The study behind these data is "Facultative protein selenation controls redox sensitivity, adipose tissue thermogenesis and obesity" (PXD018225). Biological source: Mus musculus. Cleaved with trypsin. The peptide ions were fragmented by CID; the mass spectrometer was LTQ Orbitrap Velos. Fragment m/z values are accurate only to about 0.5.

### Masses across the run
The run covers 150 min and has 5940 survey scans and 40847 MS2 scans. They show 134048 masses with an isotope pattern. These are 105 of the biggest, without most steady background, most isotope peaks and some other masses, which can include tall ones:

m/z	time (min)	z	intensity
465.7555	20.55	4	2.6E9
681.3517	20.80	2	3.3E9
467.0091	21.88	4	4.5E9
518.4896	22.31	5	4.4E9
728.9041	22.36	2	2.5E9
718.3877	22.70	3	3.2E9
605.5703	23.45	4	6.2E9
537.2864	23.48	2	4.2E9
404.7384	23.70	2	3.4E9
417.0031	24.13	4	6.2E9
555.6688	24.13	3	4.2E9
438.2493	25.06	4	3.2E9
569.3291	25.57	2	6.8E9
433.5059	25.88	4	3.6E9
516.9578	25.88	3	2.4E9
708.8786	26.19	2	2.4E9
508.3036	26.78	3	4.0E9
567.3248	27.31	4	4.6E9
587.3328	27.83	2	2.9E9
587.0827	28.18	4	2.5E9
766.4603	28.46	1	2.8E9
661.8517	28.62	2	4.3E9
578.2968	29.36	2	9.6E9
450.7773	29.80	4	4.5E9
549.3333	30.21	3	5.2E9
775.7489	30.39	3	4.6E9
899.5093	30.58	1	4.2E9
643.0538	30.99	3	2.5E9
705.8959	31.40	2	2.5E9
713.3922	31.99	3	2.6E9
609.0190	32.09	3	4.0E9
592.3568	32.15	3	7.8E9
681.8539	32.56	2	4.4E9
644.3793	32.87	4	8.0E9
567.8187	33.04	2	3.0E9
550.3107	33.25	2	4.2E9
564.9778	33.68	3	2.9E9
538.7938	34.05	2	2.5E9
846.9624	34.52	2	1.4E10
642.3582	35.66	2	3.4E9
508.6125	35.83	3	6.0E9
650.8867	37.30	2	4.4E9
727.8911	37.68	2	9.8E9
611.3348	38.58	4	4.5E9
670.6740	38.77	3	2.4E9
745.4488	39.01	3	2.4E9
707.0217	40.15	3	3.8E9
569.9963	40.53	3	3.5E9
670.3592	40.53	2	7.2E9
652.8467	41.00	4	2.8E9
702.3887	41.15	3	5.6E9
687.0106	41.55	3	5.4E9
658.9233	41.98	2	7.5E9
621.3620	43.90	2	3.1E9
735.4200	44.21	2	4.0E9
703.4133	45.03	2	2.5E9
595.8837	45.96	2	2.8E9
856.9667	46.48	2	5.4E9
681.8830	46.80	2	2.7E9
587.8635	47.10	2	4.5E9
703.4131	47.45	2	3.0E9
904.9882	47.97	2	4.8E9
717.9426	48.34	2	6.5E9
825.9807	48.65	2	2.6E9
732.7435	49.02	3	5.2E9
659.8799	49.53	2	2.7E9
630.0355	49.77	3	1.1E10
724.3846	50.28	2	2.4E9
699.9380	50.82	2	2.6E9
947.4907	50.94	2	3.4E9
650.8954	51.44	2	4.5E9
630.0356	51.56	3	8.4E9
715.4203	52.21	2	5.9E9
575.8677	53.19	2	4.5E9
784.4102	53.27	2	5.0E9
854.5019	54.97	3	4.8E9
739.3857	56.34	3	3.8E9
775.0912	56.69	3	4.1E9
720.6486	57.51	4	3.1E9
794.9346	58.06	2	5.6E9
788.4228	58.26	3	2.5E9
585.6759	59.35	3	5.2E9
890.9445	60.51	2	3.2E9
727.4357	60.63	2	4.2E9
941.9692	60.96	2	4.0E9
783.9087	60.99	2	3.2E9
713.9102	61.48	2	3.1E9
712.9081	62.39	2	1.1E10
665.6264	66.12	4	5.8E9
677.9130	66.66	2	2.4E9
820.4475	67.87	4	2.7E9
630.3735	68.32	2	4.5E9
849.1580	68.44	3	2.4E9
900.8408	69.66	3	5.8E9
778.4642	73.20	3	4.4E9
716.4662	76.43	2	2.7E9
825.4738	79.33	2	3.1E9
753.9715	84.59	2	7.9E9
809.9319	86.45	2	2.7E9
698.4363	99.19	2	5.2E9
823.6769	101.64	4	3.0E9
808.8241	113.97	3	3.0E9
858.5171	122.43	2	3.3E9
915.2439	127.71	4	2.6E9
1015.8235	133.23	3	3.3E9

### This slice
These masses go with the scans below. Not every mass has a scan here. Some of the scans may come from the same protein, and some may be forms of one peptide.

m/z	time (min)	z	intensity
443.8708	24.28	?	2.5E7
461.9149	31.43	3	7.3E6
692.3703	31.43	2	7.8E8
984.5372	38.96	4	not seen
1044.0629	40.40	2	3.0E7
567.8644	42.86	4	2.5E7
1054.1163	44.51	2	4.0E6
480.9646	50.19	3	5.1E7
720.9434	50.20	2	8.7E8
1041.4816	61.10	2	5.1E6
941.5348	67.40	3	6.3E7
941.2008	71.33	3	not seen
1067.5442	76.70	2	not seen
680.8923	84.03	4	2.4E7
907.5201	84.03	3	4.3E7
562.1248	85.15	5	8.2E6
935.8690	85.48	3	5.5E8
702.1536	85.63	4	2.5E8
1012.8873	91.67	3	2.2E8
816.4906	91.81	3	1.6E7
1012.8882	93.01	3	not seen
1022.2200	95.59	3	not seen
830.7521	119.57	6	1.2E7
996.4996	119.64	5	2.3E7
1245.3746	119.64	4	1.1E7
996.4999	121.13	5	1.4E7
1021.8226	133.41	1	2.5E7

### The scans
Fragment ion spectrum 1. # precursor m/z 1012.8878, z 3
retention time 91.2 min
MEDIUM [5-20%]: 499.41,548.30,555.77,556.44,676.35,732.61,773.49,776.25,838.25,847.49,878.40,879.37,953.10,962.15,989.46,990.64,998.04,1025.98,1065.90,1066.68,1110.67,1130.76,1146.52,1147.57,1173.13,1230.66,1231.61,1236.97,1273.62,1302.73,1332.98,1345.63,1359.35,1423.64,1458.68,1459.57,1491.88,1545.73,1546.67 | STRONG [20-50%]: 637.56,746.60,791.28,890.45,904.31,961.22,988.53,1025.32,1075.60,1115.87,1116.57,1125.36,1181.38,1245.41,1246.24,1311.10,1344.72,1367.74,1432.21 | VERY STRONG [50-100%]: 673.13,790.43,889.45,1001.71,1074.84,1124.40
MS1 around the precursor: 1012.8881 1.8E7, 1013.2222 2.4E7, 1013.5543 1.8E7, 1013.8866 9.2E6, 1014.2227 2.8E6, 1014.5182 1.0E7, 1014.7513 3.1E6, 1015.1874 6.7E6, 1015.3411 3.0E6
Top hit: [TMT6plex]-EK[TMT6plex]PLALYAFSNNNQVVNQMLER, almost certain
Protein: Aldehyde dehydrogenase family 3 member B2 (Aldh3b2, E9Q3E1)
Fragment ions: {"499.41": "b(5)²⁺", "548.30": "y(4)", "555.77": "b(6)²⁺", "637.56": "b(7)²⁺", "673.13": "y(11)²⁺ or b(8)²⁺", "676.35": "y(5)", "746.60": "b(9)²⁺", "773.49": "y(13)²⁺", "790.43": "y(6)", "791.28": "y(6) isotope", "889.45": "y(7)", "890.45": "y(7) isotope", "904.31": "b(12)²⁺", "961.22": "b(13)²⁺", "988.53": "y(8)", "989.46": "y(8) isotope", "1025.32": "b(14)²⁺", "1074.84": "b(15)²⁺", "1110.67": "b(6)", "1116.57": "y(9)", "1124.40": "b(16)²⁺", "1181.38": "b(17)²⁺", "1230.66": "y(10)", "1231.61": "y(10) isotope", "1245.41": "b(18)²⁺", "1311.10": "b(19)²⁺", "1344.72": "y(11) or b(8)", "1367.74": "b(20)²⁺", "1432.21": "b(21)²⁺", "1458.68": "y(12)", "1459.57": "y(12) isotope", "1491.88": "b(9)", "1545.73": "y(13)", "1546.67": "y(13) isotope"}

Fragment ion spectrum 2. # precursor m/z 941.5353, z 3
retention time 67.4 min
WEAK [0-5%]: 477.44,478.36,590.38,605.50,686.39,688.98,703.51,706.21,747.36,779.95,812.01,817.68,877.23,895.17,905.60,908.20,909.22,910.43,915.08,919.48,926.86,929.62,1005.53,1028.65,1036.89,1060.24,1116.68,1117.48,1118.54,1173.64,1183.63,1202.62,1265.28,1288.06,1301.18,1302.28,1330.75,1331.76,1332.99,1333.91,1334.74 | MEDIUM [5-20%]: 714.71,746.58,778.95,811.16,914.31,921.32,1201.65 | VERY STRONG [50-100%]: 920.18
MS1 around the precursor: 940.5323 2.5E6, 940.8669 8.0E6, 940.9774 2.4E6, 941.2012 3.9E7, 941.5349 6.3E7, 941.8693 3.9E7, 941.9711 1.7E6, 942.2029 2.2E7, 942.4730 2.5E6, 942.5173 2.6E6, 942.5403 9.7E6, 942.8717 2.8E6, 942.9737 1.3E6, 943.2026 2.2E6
Top hit: [TMT6plex]-NLQTWM[Oxidation]K[TMT6plex]DEPVSTNLLTK[TMT6plex] isolated at M+1, almost certain
Protein: Aldehyde dehydrogenase family 3 member B2 (Aldh3b2, E9Q3E1) (or a close relative)
Fragment ions: {"811.16": "b(9)²⁺", "1005.53": "y(7)", "1201.65": "y(9)", "1202.62": "y(9) isotope", "1330.75": "y(10)", "1331.76": "y(10) isotope"}

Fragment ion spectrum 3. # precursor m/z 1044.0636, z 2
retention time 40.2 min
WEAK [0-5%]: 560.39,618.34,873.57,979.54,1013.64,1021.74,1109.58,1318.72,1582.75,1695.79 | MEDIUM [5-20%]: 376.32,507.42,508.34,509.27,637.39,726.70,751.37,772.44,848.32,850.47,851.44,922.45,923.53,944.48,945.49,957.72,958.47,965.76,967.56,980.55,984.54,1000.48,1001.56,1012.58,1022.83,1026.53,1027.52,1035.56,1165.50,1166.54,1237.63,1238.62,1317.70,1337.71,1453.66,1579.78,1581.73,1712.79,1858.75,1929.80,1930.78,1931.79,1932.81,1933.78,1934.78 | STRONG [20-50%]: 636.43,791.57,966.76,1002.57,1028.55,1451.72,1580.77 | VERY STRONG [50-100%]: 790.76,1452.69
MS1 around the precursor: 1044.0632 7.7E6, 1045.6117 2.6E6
Top hit: [TMT6plex]-YDGK[TMT6plex]WEVDEMK[TMT6plex], almost certain
Protein: Calnexin (Canx, P35564)
Fragment ions: {"376.32": "y(1)", "507.42": "y(2)", "508.34": "b(2)", "509.27": "b(2) isotope", "618.34": "y(3)-H2O", "636.43": "y(3)", "637.39": "y(3) isotope", "726.70": "b(8)²⁺", "751.37": "y(4)", "790.76": "y(9)²⁺", "850.47": "y(5)", "922.45": "b(4)", "979.54": "y(6)", "1165.50": "y(7)", "1237.63": "b(6)", "1451.72": "b(8)", "1579.78": "y(9)", "1580.77": "b(9)", "1581.73": "b(9) isotope"}

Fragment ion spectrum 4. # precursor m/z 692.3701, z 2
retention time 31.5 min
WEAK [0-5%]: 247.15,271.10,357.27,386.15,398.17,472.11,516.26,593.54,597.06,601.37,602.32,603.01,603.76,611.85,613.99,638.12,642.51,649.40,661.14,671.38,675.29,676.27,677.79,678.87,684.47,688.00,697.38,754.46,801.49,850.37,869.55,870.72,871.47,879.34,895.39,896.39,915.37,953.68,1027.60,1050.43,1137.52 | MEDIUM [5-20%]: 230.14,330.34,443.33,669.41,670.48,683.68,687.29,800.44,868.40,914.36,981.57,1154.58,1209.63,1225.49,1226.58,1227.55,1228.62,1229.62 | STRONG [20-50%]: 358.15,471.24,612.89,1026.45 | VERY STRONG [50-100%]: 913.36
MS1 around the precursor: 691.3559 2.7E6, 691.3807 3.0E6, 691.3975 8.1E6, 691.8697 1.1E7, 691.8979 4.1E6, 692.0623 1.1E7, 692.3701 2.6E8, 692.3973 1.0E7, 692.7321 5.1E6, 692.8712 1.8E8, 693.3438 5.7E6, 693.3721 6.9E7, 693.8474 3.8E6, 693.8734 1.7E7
Top hit: [TMT6plex]-QLPEGNIC[Nethylmaleimide]R, almost certain
Protein: Serine hydrolase BPHL (Bphl, Q8R164)
Fragment ions: {"330.34": "a(1)", "358.15": "b(1)", "386.15": "y(2)-NH3", "443.33": "a(2)", "471.24": "b(2)", "472.11": "b(2) isotope", "516.26": "y(3)", "669.41": "a(4)", "687.29": "y(5)", "697.38": "b(4)", "754.46": "b(5)", "850.37": "b(6)-H2O", "868.40": "b(6)", "869.55": "b(6) isotope", "895.39": "y(7)-H2O", "896.39": "y(7)-NH3", "913.36": "y(7)", "914.36": "y(7) isotope", "981.57": "b(7)", "1026.45": "y(8)", "1027.60": "y(8) isotope", "1209.63": "b(8)"}

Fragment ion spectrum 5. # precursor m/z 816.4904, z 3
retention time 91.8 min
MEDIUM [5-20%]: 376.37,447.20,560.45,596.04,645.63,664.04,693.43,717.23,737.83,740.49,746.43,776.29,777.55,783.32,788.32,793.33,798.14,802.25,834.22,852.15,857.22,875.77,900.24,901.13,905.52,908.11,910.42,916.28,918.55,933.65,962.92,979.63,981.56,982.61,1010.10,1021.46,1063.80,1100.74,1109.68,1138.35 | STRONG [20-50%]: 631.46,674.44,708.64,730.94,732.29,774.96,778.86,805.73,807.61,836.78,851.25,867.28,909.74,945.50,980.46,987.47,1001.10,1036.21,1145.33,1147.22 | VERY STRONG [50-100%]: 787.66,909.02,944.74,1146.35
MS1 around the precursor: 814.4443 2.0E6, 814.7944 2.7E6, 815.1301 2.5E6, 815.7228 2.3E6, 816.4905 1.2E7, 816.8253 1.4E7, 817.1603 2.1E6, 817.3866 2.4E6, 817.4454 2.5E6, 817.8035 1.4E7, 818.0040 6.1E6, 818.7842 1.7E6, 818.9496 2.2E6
Top hit: [TMT6plex]-FLQENK[TMT6plex]ELLQDALAK[TMT6plex], almost certain
Protein: Aldehyde dehydrogenase family 3 member B2 (Aldh3b2, E9Q3E1)
Fragment ions: {"376.37": "y(1)", "447.20": "y(2)", "560.45": "y(3)", "631.46": "y(4)", "674.44": "b(7)²⁺", "730.94": "b(8)²⁺", "746.43": "y(5)", "787.66": "b(9)²⁺", "851.25": "y(11)²⁺", "909.02": "b(11)²⁺", "944.74": "b(12)²⁺", "979.63": "y(13)²⁺", "987.47": "y(7)", "1001.10": "b(13)²⁺", "1036.21": "y(14)²⁺", "1100.74": "y(8)"}

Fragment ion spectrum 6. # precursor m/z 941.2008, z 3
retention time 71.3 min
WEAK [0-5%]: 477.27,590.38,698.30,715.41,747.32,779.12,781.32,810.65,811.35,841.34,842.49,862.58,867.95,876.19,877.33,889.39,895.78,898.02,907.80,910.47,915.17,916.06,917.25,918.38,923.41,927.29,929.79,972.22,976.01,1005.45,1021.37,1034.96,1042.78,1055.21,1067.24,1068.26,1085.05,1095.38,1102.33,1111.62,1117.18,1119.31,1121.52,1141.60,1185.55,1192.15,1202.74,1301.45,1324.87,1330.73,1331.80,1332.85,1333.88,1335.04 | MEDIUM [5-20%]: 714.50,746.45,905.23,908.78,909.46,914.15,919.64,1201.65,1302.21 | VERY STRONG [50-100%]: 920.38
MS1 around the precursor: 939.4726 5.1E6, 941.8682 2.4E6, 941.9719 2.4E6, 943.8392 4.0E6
Top hit: [TMT6plex]-NLQTWM[Oxidation]K[TMT6plex]DEPVSTNLLTK[TMT6plex], highly likely
Protein: Aldehyde dehydrogenase family 3 member B2 (Aldh3b2, E9Q3E1) (or a close relative)
Fragment ions: {"477.27": "y(2)", "1005.45": "y(7)", "1119.31": "y(15)²⁺", "1201.65": "y(9)", "1202.74": "y(9) isotope", "1330.73": "y(10)", "1331.80": "y(10) isotope"}

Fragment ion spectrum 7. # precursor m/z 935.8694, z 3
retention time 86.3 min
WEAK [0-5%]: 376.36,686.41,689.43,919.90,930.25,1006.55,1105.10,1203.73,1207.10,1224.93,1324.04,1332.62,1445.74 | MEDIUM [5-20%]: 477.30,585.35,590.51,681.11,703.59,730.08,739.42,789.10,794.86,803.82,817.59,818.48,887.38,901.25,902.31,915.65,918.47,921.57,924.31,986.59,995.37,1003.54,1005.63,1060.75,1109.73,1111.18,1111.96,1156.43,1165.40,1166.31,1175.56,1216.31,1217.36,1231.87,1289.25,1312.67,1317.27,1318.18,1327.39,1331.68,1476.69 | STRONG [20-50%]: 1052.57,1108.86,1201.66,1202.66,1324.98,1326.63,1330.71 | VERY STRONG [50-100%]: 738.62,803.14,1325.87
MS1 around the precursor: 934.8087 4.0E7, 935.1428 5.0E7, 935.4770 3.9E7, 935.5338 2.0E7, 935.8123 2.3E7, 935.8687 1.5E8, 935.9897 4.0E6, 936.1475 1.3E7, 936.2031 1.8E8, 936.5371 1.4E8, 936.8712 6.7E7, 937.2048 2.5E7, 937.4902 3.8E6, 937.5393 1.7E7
Compared with scan 6, the neutral mass is about 15.99 Da lighter. The peaks in common include that scan's y(2), y(7), y(9) and y(10). Shifted by that mass, divided by the ion's charge: that scan's y(15)²⁺ to 1111.18.
Top hit: [TMT6plex]-NLQTWMK[TMT6plex]DEPVSTNLLTK[TMT6plex], almost certain
Protein: Aldehyde dehydrogenase family 3 member B2 (Aldh3b2, E9Q3E1) (or a close relative)
Fragment ions: {"376.36": "y(1)", "477.30": "y(2)", "585.35": "b(3)", "590.51": "y(3)", "681.11": "b(7)²⁺", "703.59": "y(4)", "738.62": "b(8)²⁺", "803.14": "b(9)²⁺", "817.59": "y(5)", "901.25": "b(11)²⁺", "918.47": "y(6)", "1003.54": "b(6)", "1005.63": "y(7)", "1006.55": "y(7) isotope", "1060.75": "y(14)²⁺", "1108.86": "b(15)²⁺", "1111.18": "y(15)²⁺", "1165.40": "b(16)²⁺", "1175.56": "y(16)²⁺", "1201.66": "y(9)", "1202.66": "y(9) isotope", "1231.87": "y(17)²⁺", "1330.71": "y(10)", "1331.68": "y(10) isotope", "1445.74": "y(11)"}

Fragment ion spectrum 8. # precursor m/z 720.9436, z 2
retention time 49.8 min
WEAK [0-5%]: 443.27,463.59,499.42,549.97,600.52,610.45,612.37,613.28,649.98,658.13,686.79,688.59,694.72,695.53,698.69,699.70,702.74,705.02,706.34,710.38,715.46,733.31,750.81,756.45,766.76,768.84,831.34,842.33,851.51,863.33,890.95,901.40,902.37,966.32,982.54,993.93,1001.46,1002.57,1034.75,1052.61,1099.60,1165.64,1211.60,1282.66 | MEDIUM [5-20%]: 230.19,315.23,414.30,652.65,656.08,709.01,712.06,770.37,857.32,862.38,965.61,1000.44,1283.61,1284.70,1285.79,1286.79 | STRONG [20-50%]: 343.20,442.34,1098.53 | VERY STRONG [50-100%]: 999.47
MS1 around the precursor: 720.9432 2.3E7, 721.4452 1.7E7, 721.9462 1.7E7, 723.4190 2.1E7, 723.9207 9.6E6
Top hit: [TMT6plex]-LVPALQNSITR, almost certain
Protein: Aldehyde dehydrogenase family 3 member B2 (Aldh3b2, E9Q3E1)
Fragment ions: {"315.23": "a(1)", "343.20": "b(1)", "414.30": "a(2)", "442.34": "b(2)", "443.27": "b(2) isotope", "610.45": "b(4)", "695.53": "a(5)", "712.06": "parent-H2O²⁺", "851.51": "b(6)", "965.61": "b(7)", "982.54": "y(9)-NH3", "999.47": "y(9)", "1000.44": "y(9) isotope", "1052.61": "b(8)", "1098.53": "y(10)", "1099.60": "y(10) isotope", "1165.64": "b(9)"}

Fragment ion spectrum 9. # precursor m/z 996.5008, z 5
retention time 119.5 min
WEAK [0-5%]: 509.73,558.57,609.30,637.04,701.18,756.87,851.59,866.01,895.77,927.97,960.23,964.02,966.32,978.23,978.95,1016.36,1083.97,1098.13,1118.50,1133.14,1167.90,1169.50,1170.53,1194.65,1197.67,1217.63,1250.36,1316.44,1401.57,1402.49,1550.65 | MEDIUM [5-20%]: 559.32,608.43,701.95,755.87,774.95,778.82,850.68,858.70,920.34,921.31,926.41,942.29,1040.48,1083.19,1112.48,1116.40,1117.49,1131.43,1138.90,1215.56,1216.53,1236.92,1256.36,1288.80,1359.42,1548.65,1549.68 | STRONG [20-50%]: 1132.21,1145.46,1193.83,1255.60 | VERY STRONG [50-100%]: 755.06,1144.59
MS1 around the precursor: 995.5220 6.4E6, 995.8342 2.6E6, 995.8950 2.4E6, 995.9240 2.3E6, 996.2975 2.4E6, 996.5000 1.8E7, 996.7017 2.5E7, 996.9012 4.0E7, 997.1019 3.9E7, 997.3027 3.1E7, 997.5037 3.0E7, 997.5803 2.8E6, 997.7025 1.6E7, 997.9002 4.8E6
Top hit: [TMT6plex]-EMDSC[Nethylmaleimide]PVVGEFPSQNDINLSEAPPLPQPEVIHNMTEFK[TMT6plex]R, highly likely
Protein: Insulin-degrading enzyme (Ide, Q9JHR7)
Fragment ions: {"608.43": "b(8)²⁺", "850.68": "y(20)³⁺", "920.34": "b(5)", "921.31": "b(5) isotope", "1116.40": "b(7)", "1117.49": "b(7) isotope", "1131.43": "y(17)²⁺", "1144.59": "y(28)³⁺", "1215.56": "b(8) or b(19)²⁺", "1255.60": "y(31)³⁺ or b(9)-NH3", "1359.42": "b(22)²⁺", "1401.57": "b(10)", "1402.49": "b(10) isotope", "1548.65": "b(11)", "1549.68": "b(11) isotope"}

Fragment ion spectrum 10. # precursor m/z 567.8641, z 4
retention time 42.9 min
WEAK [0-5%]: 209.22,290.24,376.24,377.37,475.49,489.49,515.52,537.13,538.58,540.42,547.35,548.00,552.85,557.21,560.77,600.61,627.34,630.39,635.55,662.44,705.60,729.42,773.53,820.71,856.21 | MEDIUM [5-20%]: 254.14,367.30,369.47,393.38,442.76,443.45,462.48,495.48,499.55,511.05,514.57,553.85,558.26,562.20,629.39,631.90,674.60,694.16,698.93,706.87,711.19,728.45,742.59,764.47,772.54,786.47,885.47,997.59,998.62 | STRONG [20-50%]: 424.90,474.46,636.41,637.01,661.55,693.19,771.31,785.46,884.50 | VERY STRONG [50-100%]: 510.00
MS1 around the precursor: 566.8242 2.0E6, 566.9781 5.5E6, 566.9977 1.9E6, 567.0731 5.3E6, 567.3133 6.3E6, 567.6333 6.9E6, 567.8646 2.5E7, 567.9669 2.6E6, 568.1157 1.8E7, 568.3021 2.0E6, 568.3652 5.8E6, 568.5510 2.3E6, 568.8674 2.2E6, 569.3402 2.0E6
Top hit: [TMT6plex]-ASIGNIALSPSPVVK[TMT6plex]K[TMT6plex], about even
Protein: Isoform 5 of SH3-containing GRB2-like protein 3-interacting protein 1 (Sgip1, Q8VD37-5), if the peptide is right
Fragment ions: {"367.30": "y(2)²⁺", "376.24": "y(1)", "393.38": "b(6)²⁺", "540.42": "b(4)-H2O", "558.26": "b(4)", "706.87": "y(9)²⁺", "742.59": "y(10)²⁺", "785.46": "b(6)", "786.47": "b(6) isotope", "884.50": "y(13)²⁺"}

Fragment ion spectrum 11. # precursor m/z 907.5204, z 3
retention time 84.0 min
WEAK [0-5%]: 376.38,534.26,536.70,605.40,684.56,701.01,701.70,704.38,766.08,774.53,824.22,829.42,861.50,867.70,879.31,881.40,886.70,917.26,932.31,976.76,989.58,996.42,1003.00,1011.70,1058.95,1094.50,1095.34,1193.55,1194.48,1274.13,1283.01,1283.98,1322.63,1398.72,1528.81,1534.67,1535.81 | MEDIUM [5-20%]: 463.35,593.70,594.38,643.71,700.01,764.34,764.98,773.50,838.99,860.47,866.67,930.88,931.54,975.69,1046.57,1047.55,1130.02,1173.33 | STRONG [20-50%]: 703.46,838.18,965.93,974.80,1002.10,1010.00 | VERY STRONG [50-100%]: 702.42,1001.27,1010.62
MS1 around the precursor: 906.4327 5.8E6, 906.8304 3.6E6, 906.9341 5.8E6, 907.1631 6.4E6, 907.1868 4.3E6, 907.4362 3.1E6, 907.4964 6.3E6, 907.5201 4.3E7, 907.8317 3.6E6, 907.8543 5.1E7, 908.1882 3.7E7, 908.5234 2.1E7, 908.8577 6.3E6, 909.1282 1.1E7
Top hit: [TMT6plex]-LEK[TMT6plex]EIDVLEFGESAPAASK[TMT6plex], almost certain
Protein: Paralemmin-1 (Palm, Q9Z0P4)
Fragment ions: {"376.38": "y(1)", "463.35": "y(2)", "534.26": "y(3)", "593.70": "b(6)²⁺", "605.40": "y(4)", "700.01": "b(8)²⁺", "702.42": "y(5)", "703.46": "y(5) isotope", "764.34": "b(9)²⁺", "773.50": "y(6)", "774.53": "y(6) isotope", "838.18": "b(10)²⁺", "860.47": "y(7)", "861.50": "y(7) isotope", "866.67": "b(11)²⁺", "930.88": "b(12)²⁺", "965.93": "b(13)-H2O²⁺ or b(13)-NH3²⁺", "974.80": "b(13)²⁺", "989.58": "y(8)", "1001.27": "b(14)-H2O²⁺", "1010.00": "b(14)²⁺", "1046.57": "y(9)", "1047.55": "y(9) isotope", "1130.02": "b(17)²⁺", "1173.33": "b(18)²⁺", "1193.55": "y(10)", "1194.48": "y(10) isotope", "1322.63": "y(11)", "1398.72": "b(8)"}

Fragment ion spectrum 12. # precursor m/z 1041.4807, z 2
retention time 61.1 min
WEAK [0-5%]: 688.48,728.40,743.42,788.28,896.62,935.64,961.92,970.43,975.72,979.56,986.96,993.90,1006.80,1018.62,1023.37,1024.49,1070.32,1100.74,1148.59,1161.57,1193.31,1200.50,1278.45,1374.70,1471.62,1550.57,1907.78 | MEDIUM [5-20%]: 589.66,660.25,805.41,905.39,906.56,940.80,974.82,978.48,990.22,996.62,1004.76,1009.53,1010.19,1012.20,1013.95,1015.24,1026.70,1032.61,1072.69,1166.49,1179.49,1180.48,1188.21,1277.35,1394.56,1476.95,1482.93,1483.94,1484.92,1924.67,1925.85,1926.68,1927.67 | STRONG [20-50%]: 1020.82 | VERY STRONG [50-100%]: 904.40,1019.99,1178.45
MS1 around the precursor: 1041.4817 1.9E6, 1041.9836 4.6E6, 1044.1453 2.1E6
Top hit: [TMT6plex]-GNMGVC[Nethylmaleimide]FDVPTSESER, almost certain
Protein: ATP-dependent RNA helicase DDX50 (Ddx50, Q99MJ9)
Fragment ions: {"660.25": "a(5)", "688.48": "b(5)", "788.28": "y(7)-NH3", "805.41": "y(7)", "904.40": "y(8)", "905.39": "y(8) isotope", "1032.61": "parent-H2O²⁺", "1148.59": "y(10)-H2O", "1161.57": "b(8)-NH3", "1166.49": "y(10)", "1178.45": "b(8)", "1179.49": "b(8) isotope", "1374.70": "b(10)", "1394.56": "y(11)", "1550.57": "y(13)", "1907.78": "b(15)"}

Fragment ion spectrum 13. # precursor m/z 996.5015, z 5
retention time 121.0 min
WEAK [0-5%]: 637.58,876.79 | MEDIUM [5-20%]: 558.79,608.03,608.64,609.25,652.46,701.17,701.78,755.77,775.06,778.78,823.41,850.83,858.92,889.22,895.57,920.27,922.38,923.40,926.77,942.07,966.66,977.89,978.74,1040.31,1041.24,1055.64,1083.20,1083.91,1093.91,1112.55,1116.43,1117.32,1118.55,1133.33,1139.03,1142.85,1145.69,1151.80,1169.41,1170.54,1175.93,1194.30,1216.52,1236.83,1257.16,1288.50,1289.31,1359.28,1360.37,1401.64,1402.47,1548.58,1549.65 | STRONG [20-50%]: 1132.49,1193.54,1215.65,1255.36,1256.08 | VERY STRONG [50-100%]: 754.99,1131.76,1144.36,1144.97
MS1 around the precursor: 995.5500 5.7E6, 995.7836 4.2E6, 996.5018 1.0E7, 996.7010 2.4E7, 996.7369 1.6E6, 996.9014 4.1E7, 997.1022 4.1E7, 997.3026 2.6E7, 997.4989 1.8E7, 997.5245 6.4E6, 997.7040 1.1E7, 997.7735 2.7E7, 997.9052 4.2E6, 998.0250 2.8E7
Same precursor as scan 9, but 2 min later. Shared peaks include that scan's b(5), b(7), b(10), b(11), b(22)²⁺, y(17)²⁺ and y(28)³⁺.
Top hit: [TMT6plex]-EMDSC[Nethylmaleimide]PVVGEFPSQNDINLSEAPPLPQPEVIHNMTEFK[TMT6plex]R, highly likely
Protein: Insulin-degrading enzyme (Ide, Q9JHR7)
Fragment ions: {"920.27": "b(5)", "977.89": "y(14)²⁺", "1040.31": "y(6) or y(25)³⁺", "1083.20": "y(16)²⁺ or y(26)³⁺", "1116.43": "b(7)", "1131.76": "y(17)²⁺", "1144.36": "y(28)³⁺", "1193.54": "y(29)³⁺", "1215.65": "b(19)²⁺ or b(8)", "1288.50": "y(32)³⁺", "1359.28": "b(22)²⁺", "1401.64": "b(10)", "1402.47": "b(10) isotope", "1548.58": "b(11)", "1549.65": "b(11) isotope"}

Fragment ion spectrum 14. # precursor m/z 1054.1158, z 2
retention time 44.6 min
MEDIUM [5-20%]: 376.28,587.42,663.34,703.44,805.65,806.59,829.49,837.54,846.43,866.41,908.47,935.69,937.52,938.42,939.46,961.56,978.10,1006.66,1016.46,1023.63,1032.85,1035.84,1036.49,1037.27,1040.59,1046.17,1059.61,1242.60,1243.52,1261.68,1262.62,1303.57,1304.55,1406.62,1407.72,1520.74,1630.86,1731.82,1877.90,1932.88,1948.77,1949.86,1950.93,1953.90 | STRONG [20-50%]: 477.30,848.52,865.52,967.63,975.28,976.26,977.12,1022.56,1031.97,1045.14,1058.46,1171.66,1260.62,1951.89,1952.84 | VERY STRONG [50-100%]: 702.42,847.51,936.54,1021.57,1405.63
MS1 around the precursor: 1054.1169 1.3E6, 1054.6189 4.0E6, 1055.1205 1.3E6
Top hit: [TMT6plex]-K[TMT6plex]DYALPNPSWTK[TMT6plex], almost certain
Protein: Acyl-coenzyme A thioesterase THEM4 (Them4, Q3UUI3)
Fragment ions: {"376.28": "y(1)", "477.30": "y(2)", "587.42": "b(1)", "663.34": "y(3)", "702.42": "b(2)", "703.44": "b(2) isotope", "829.49": "y(5)-H2O", "837.54": "a(3)", "847.51": "y(5)", "865.52": "b(3)", "866.41": "b(3) isotope", "908.47": "a(4)", "936.54": "b(4)", "937.52": "b(4) isotope", "961.56": "y(6)", "1021.57": "a(5)", "1040.59": "y(7)-H2O", "1045.14": "parent-H2O²⁺", "1058.46": "y(7)", "1059.61": "y(7) isotope", "1171.66": "y(8)", "1242.60": "y(9)", "1243.52": "y(9) isotope", "1260.62": "b(7)", "1261.68": "b(7) isotope", "1405.63": "y(10)", "1406.62": "y(10) isotope", "1520.74": "y(11)", "1630.86": "b(10)", "1731.82": "b(11)"}

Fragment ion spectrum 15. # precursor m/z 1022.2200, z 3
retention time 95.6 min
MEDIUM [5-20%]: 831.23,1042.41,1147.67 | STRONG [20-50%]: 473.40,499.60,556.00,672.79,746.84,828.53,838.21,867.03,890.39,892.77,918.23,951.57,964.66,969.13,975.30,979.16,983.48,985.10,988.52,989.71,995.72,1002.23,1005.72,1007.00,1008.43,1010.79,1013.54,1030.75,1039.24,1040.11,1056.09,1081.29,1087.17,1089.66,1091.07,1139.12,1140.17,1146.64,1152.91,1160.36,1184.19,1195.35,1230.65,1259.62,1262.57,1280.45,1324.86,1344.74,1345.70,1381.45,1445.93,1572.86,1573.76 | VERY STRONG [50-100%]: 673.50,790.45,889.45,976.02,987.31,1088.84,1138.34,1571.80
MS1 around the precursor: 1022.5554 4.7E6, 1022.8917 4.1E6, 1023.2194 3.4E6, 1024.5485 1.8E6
Compared with scan 1, the neutral mass is about 28.00 Da heavier. Recurring here: that scan's b(5)²⁺, b(6)²⁺, b(9)²⁺, y(6), y(7) and y(10). Shifted by that mass, divided by the ion's charge: scan 1's b(12)²⁺ to 918.23, b(13)²⁺ to 975.30, b(14)²⁺ to 1039.24, b(15)²⁺ to 1088.84, b(16)²⁺ to 1138.34.
Top hit: [TMT6plex]-EK[TMT6plex]PLALYAFS[Formyl]NNNQVVNQMLER, more likely than not
Protein: Aldehyde dehydrogenase family 3 member B2 (Aldh3b2, E9Q3E1), if the peptide is right
Fragment ions: {"499.60": "b(5)²⁺", "556.00": "b(6)²⁺", "672.79": "y(11)²⁺ or b(8)²⁺", "746.84": "b(9)²⁺", "790.45": "y(6)", "889.45": "y(7)", "890.39": "y(7) isotope", "918.23": "b(12)²⁺", "969.13": "y(16)-H2O²⁺", "975.30": "b(13)²⁺", "1039.24": "b(14)²⁺", "1088.84": "b(15)²⁺", "1138.34": "b(16)²⁺", "1195.35": "b(17)²⁺", "1230.65": "y(10)", "1259.62": "b(18)²⁺", "1324.86": "b(19)²⁺", "1344.74": "y(11) or b(8)", "1381.45": "b(20)²⁺", "1445.93": "b(21)²⁺", "1573.76": "y(13)"}

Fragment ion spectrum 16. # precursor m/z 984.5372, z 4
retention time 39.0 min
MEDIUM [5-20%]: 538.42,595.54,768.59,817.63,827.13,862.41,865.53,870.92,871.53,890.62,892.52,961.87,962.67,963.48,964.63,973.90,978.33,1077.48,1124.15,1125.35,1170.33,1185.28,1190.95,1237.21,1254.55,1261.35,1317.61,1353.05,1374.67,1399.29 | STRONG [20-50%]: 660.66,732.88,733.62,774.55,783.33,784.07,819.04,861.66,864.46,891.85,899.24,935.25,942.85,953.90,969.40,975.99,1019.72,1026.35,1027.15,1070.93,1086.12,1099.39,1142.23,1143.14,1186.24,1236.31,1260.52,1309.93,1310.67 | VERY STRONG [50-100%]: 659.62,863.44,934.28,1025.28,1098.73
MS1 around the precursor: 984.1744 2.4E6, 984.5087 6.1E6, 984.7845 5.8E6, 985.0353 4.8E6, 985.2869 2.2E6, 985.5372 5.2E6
Top hit: [TMT6plex]-TK[TMT6plex]SENGLEFTSSGSANTETTK[TMT6plex]VN[Deamidated]GSLETK[TMT6plex], highly likely
Protein: Non-selective voltage-gated ion channel VDAC1 (Vdac1, Q60932)
Fragment ions: {"538.42": "b(6)²⁺", "659.62": "b(8)²⁺", "732.88": "b(9)²⁺ or y(17)³⁺", "768.59": "y(10)²⁺", "827.13": "b(11)²⁺", "863.44": "y(6)", "864.46": "y(6) isotope", "899.24": "b(13)²⁺", "942.85": "b(14)²⁺", "953.90": "b(21)³⁺", "978.33": "b(15)²⁺ or y(7)", "1077.48": "y(8)", "1098.73": "y(17)²⁺", "1142.23": "y(18)²⁺", "1236.31": "y(20)²⁺", "1309.93": "y(21)²⁺", "1317.61": "b(8)", "1374.67": "y(22)²⁺"}

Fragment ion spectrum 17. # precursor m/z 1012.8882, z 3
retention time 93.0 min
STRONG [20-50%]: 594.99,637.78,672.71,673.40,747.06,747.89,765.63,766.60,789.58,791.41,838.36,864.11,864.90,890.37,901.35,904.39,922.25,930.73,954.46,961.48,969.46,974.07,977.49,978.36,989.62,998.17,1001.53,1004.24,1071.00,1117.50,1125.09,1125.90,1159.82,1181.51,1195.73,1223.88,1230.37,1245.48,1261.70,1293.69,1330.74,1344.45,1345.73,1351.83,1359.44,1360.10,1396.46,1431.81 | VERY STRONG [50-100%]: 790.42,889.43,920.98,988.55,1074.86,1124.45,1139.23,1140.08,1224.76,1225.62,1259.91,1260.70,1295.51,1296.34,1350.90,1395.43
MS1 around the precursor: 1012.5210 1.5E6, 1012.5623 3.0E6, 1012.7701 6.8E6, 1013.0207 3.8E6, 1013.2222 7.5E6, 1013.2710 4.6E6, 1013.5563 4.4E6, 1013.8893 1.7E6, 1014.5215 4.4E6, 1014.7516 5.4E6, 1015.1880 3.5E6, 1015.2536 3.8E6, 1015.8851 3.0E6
Same precursor as scan 1, but 2 min later. The peaks in common include scan 1's b(15)²⁺, b(16)²⁺, b(17)²⁺, b(18)²⁺, b(21)²⁺, y(6), y(7) and y(8).
Top hit: [TMT6plex]-EK[TMT6plex]PLALYAFSNNNQVVNQMLER, almost certain
Protein: Aldehyde dehydrogenase family 3 member B2 (Aldh3b2, E9Q3E1)
Fragment ions: {"790.42": "y(6)", "791.41": "y(6) isotope", "889.43": "y(7)", "890.37": "y(7) isotope", "904.39": "b(12)²⁺", "961.48": "b(13)²⁺", "988.55": "y(8)", "989.62": "y(8) isotope", "1074.86": "b(15)²⁺", "1124.45": "b(16)²⁺", "1181.51": "b(17)²⁺", "1245.48": "b(18)²⁺", "1431.81": "b(21)²⁺"}

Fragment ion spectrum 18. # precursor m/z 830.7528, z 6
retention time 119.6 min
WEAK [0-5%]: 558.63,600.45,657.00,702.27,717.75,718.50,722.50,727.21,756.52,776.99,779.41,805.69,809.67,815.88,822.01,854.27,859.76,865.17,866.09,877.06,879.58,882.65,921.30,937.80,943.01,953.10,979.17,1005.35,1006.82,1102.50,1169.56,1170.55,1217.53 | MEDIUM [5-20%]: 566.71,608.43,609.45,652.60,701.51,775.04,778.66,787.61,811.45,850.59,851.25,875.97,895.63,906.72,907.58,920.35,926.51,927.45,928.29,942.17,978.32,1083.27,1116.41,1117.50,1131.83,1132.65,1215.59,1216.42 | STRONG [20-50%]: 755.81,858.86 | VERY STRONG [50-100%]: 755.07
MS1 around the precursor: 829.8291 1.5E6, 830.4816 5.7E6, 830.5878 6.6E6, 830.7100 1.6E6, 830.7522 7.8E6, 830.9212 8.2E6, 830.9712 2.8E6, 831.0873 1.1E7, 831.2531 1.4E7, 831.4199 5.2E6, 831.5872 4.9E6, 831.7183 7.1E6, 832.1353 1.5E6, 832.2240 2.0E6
Top hit: [TMT6plex]-EMDSC[Nethylmaleimide]PVVGEFPSQNDINLSEAPPLPQPEVIHNMTEFK[TMT6plex]R isolated at M+1, more likely than not
Protein: Insulin-degrading enzyme (Ide, Q9JHR7), if the peptide is right
Fragment ions: {"608.43": "b(8)²⁺", "701.51": "b(10)²⁺", "775.04": "b(11)²⁺", "850.59": "y(20)³⁺", "920.35": "b(5)", "921.30": "b(5) isotope", "926.51": "y(22)³⁺", "1116.41": "b(7)"}

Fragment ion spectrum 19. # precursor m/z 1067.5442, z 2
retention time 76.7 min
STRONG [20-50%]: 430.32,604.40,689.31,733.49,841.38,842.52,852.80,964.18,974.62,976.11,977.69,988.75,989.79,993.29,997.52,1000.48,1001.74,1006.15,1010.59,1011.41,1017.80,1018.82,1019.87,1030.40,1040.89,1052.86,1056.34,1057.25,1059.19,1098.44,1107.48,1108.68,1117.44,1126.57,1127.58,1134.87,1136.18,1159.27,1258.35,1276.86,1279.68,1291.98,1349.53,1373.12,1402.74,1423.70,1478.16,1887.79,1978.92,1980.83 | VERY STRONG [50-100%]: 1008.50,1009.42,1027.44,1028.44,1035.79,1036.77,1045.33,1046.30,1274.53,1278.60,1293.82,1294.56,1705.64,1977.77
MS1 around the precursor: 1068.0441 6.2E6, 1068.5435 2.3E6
Top hit: [TMT6plex]-AEGPQEWVFQEC[Nethylmaleimide]K[TMT6plex], almost certain
Protein: Insulin-degrading enzyme (Ide, Q9JHR7)
Fragment ions: {"430.32": "b(2)", "604.40": "y(2)", "733.49": "y(3)", "841.38": "b(6)", "842.52": "b(6) isotope", "852.80": "y(11)²⁺", "1008.50": "y(5)", "1009.42": "y(5) isotope", "1027.44": "b(7)", "1107.48": "y(6)", "1126.57": "b(8)", "1127.58": "b(8) isotope", "1293.82": "y(7)"}

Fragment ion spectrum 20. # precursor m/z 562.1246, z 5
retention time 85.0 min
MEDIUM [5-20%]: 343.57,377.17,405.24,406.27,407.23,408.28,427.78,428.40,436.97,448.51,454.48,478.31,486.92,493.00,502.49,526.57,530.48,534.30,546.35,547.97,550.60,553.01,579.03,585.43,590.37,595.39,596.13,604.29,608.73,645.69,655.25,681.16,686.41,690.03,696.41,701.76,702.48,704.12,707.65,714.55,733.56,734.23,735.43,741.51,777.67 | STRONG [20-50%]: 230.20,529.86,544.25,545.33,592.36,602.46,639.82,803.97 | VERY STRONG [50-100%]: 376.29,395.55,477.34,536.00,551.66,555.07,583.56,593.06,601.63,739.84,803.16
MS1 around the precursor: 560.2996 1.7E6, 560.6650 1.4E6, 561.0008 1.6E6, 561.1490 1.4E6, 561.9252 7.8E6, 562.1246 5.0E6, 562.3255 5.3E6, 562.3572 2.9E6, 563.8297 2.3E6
Top hit: [TMT6plex]-NLQTWMK[TMT6plex]DEPVSTNLLTK[TMT6plex] isolated at M+1, almost certain
Protein: Aldehyde dehydrogenase family 3 member B2 (Aldh3b2, E9Q3E1) (or a close relative)
Fragment ions: {"376.29": "y(1)", "377.17": "y(1) isotope", "477.34": "y(2)", "478.31": "y(2) isotope", "553.01": "y(8)²⁺", "585.43": "b(3)", "590.37": "y(3)", "601.63": "y(9)²⁺", "681.16": "b(7)²⁺", "686.41": "b(4)", "707.65": "y(14)³⁺", "714.55": "y(11)-H2O²⁺", "803.16": "b(9)²⁺"}

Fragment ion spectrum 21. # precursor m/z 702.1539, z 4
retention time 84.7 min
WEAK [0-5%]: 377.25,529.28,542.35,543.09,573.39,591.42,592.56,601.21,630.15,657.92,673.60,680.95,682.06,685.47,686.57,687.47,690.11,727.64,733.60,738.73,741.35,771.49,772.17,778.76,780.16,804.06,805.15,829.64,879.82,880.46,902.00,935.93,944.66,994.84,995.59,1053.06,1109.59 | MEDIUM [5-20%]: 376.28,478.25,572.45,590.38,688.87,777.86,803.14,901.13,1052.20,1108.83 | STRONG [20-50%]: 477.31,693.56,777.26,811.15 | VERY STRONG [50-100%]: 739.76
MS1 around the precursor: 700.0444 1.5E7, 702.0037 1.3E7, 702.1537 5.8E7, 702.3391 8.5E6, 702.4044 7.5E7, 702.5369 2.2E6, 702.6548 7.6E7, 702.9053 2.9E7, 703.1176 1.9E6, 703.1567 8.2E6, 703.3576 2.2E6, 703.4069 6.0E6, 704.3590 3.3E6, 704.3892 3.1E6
The same neutral mass as scan 7, in a different charge state, but 2 min earlier. Recurring here: that scan's b(7)²⁺, b(9)²⁺, b(11)²⁺, b(15)²⁺, y(1), y(2) and y(3).
Top hit: [TMT6plex]-NLQTWMK[TMT6plex]DEPVSTNLLTK[TMT6plex], almost certain
Protein: Aldehyde dehydrogenase family 3 member B2 (Aldh3b2, E9Q3E1) (or a close relative)
Fragment ions: {"376.28": "y(1)", "377.25": "y(1) isotope", "477.31": "y(2)", "478.25": "y(2) isotope", "572.45": "y(3)-H2O", "573.39": "y(3)-H2O isotope", "590.38": "y(3)", "591.42": "y(3) isotope", "680.95": "b(7)²⁺", "685.47": "y(4)-H2O", "739.76": "b(15)³⁺", "741.35": "y(15)³⁺", "777.86": "y(16)-H2O³⁺", "803.14": "b(9)²⁺", "901.13": "b(11)²⁺", "944.66": "b(12)²⁺", "1052.20": "b(14)²⁺", "1108.83": "b(15)²⁺"}

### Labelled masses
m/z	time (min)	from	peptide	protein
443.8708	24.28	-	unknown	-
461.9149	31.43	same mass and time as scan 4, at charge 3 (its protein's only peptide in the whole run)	[TMT6plex]-QLPEGNIC[Nethylmaleimide]R	Bphl (rests on one peptide)
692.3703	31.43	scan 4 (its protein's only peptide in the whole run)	[TMT6plex]-QLPEGNIC[Nethylmaleimide]R	Bphl (rests on one peptide)
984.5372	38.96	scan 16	[TMT6plex]-TK[TMT6plex]SENGLEFTSSGSANTETTK[TMT6plex]VN[Deamidated]GSLETK[TMT6plex]	Vdac1
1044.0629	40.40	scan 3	[TMT6plex]-YDGK[TMT6plex]WEVDEMK[TMT6plex]	Canx
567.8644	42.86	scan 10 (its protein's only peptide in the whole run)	[TMT6plex]-ASIGNIALSPSPVVK[TMT6plex]K[TMT6plex] (uncertain)	Sgip1, if the peptide is right (rests on one peptide)
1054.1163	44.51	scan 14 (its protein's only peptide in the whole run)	[TMT6plex]-K[TMT6plex]DYALPNPSWTK[TMT6plex]	Them4 (rests on one peptide)
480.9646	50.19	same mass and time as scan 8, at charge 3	[TMT6plex]-LVPALQNSITR	Aldh3b2
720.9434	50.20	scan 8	[TMT6plex]-LVPALQNSITR	Aldh3b2
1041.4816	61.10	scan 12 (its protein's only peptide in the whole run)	[TMT6plex]-GNMGVC[Nethylmaleimide]FDVPTSESER	Ddx50 (rests on one peptide)
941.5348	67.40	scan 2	[TMT6plex]-NLQTWM[Oxidation]K[TMT6plex]DEPVSTNLLTK[TMT6plex] isolated at M+1	Aldh3b2 (or a close relative)
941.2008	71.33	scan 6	[TMT6plex]-NLQTWM[Oxidation]K[TMT6plex]DEPVSTNLLTK[TMT6plex]	Aldh3b2 (or a close relative)
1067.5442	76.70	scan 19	[TMT6plex]-AEGPQEWVFQEC[Nethylmaleimide]K[TMT6plex]	Ide
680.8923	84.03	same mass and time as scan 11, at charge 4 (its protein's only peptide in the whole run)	[TMT6plex]-LEK[TMT6plex]EIDVLEFGESAPAASK[TMT6plex]	Palm (rests on one peptide)
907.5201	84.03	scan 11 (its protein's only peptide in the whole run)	[TMT6plex]-LEK[TMT6plex]EIDVLEFGESAPAASK[TMT6plex]	Palm (rests on one peptide)
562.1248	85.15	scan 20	[TMT6plex]-NLQTWMK[TMT6plex]DEPVSTNLLTK[TMT6plex] isolated at M+1	Aldh3b2 (or a close relative)
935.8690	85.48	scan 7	[TMT6plex]-NLQTWMK[TMT6plex]DEPVSTNLLTK[TMT6plex]	Aldh3b2 (or a close relative)
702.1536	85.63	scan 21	[TMT6plex]-NLQTWMK[TMT6plex]DEPVSTNLLTK[TMT6plex]	Aldh3b2 (or a close relative)
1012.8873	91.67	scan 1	[TMT6plex]-EK[TMT6plex]PLALYAFSNNNQVVNQMLER	Aldh3b2
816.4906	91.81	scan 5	[TMT6plex]-FLQENK[TMT6plex]ELLQDALAK[TMT6plex]	Aldh3b2
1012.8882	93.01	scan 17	[TMT6plex]-EK[TMT6plex]PLALYAFSNNNQVVNQMLER	Aldh3b2
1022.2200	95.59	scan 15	[TMT6plex]-EK[TMT6plex]PLALYAFS[Formyl]NNNQVVNQMLER (uncertain)	Aldh3b2, if the peptide is right
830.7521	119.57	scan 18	[TMT6plex]-EMDSC[Nethylmaleimide]PVVGEFPSQNDINLSEAPPLPQPEVIHNMTEFK[TMT6plex]R isolated at M+1 (uncertain)	Ide, if the peptide is right
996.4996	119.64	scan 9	[TMT6plex]-EMDSC[Nethylmaleimide]PVVGEFPSQNDINLSEAPPLPQPEVIHNMTEFK[TMT6plex]R	Ide
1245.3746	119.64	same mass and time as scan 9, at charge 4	[TMT6plex]-EMDSC[Nethylmaleimide]PVVGEFPSQNDINLSEAPPLPQPEVIHNMTEFK[TMT6plex]R	Ide
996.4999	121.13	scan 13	[TMT6plex]-EMDSC[Nethylmaleimide]PVVGEFPSQNDINLSEAPPLPQPEVIHNMTEFK[TMT6plex]R	Ide
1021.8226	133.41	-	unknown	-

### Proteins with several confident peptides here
- Scans 1, 2, 5, 6, 7, 8, 17, 20 and 21: 4 peptides of Aldehyde dehydrogenase family 3 member B2 (Aldh3b2, E9Q3E1). These scans cover residues 49-63, 90-107, 273-283 and 372-393 of its 479 residues. 1 of the peptides could also come from a close relative. Scan 15 may belong here too.
- Scans 9, 13 and 19: 2 peptides of Insulin-degrading enzyme (Ide, Q9JHR7). These scans cover residues 403-415 and 962-1000 of its 1019 residues. Scan 18 may belong here too.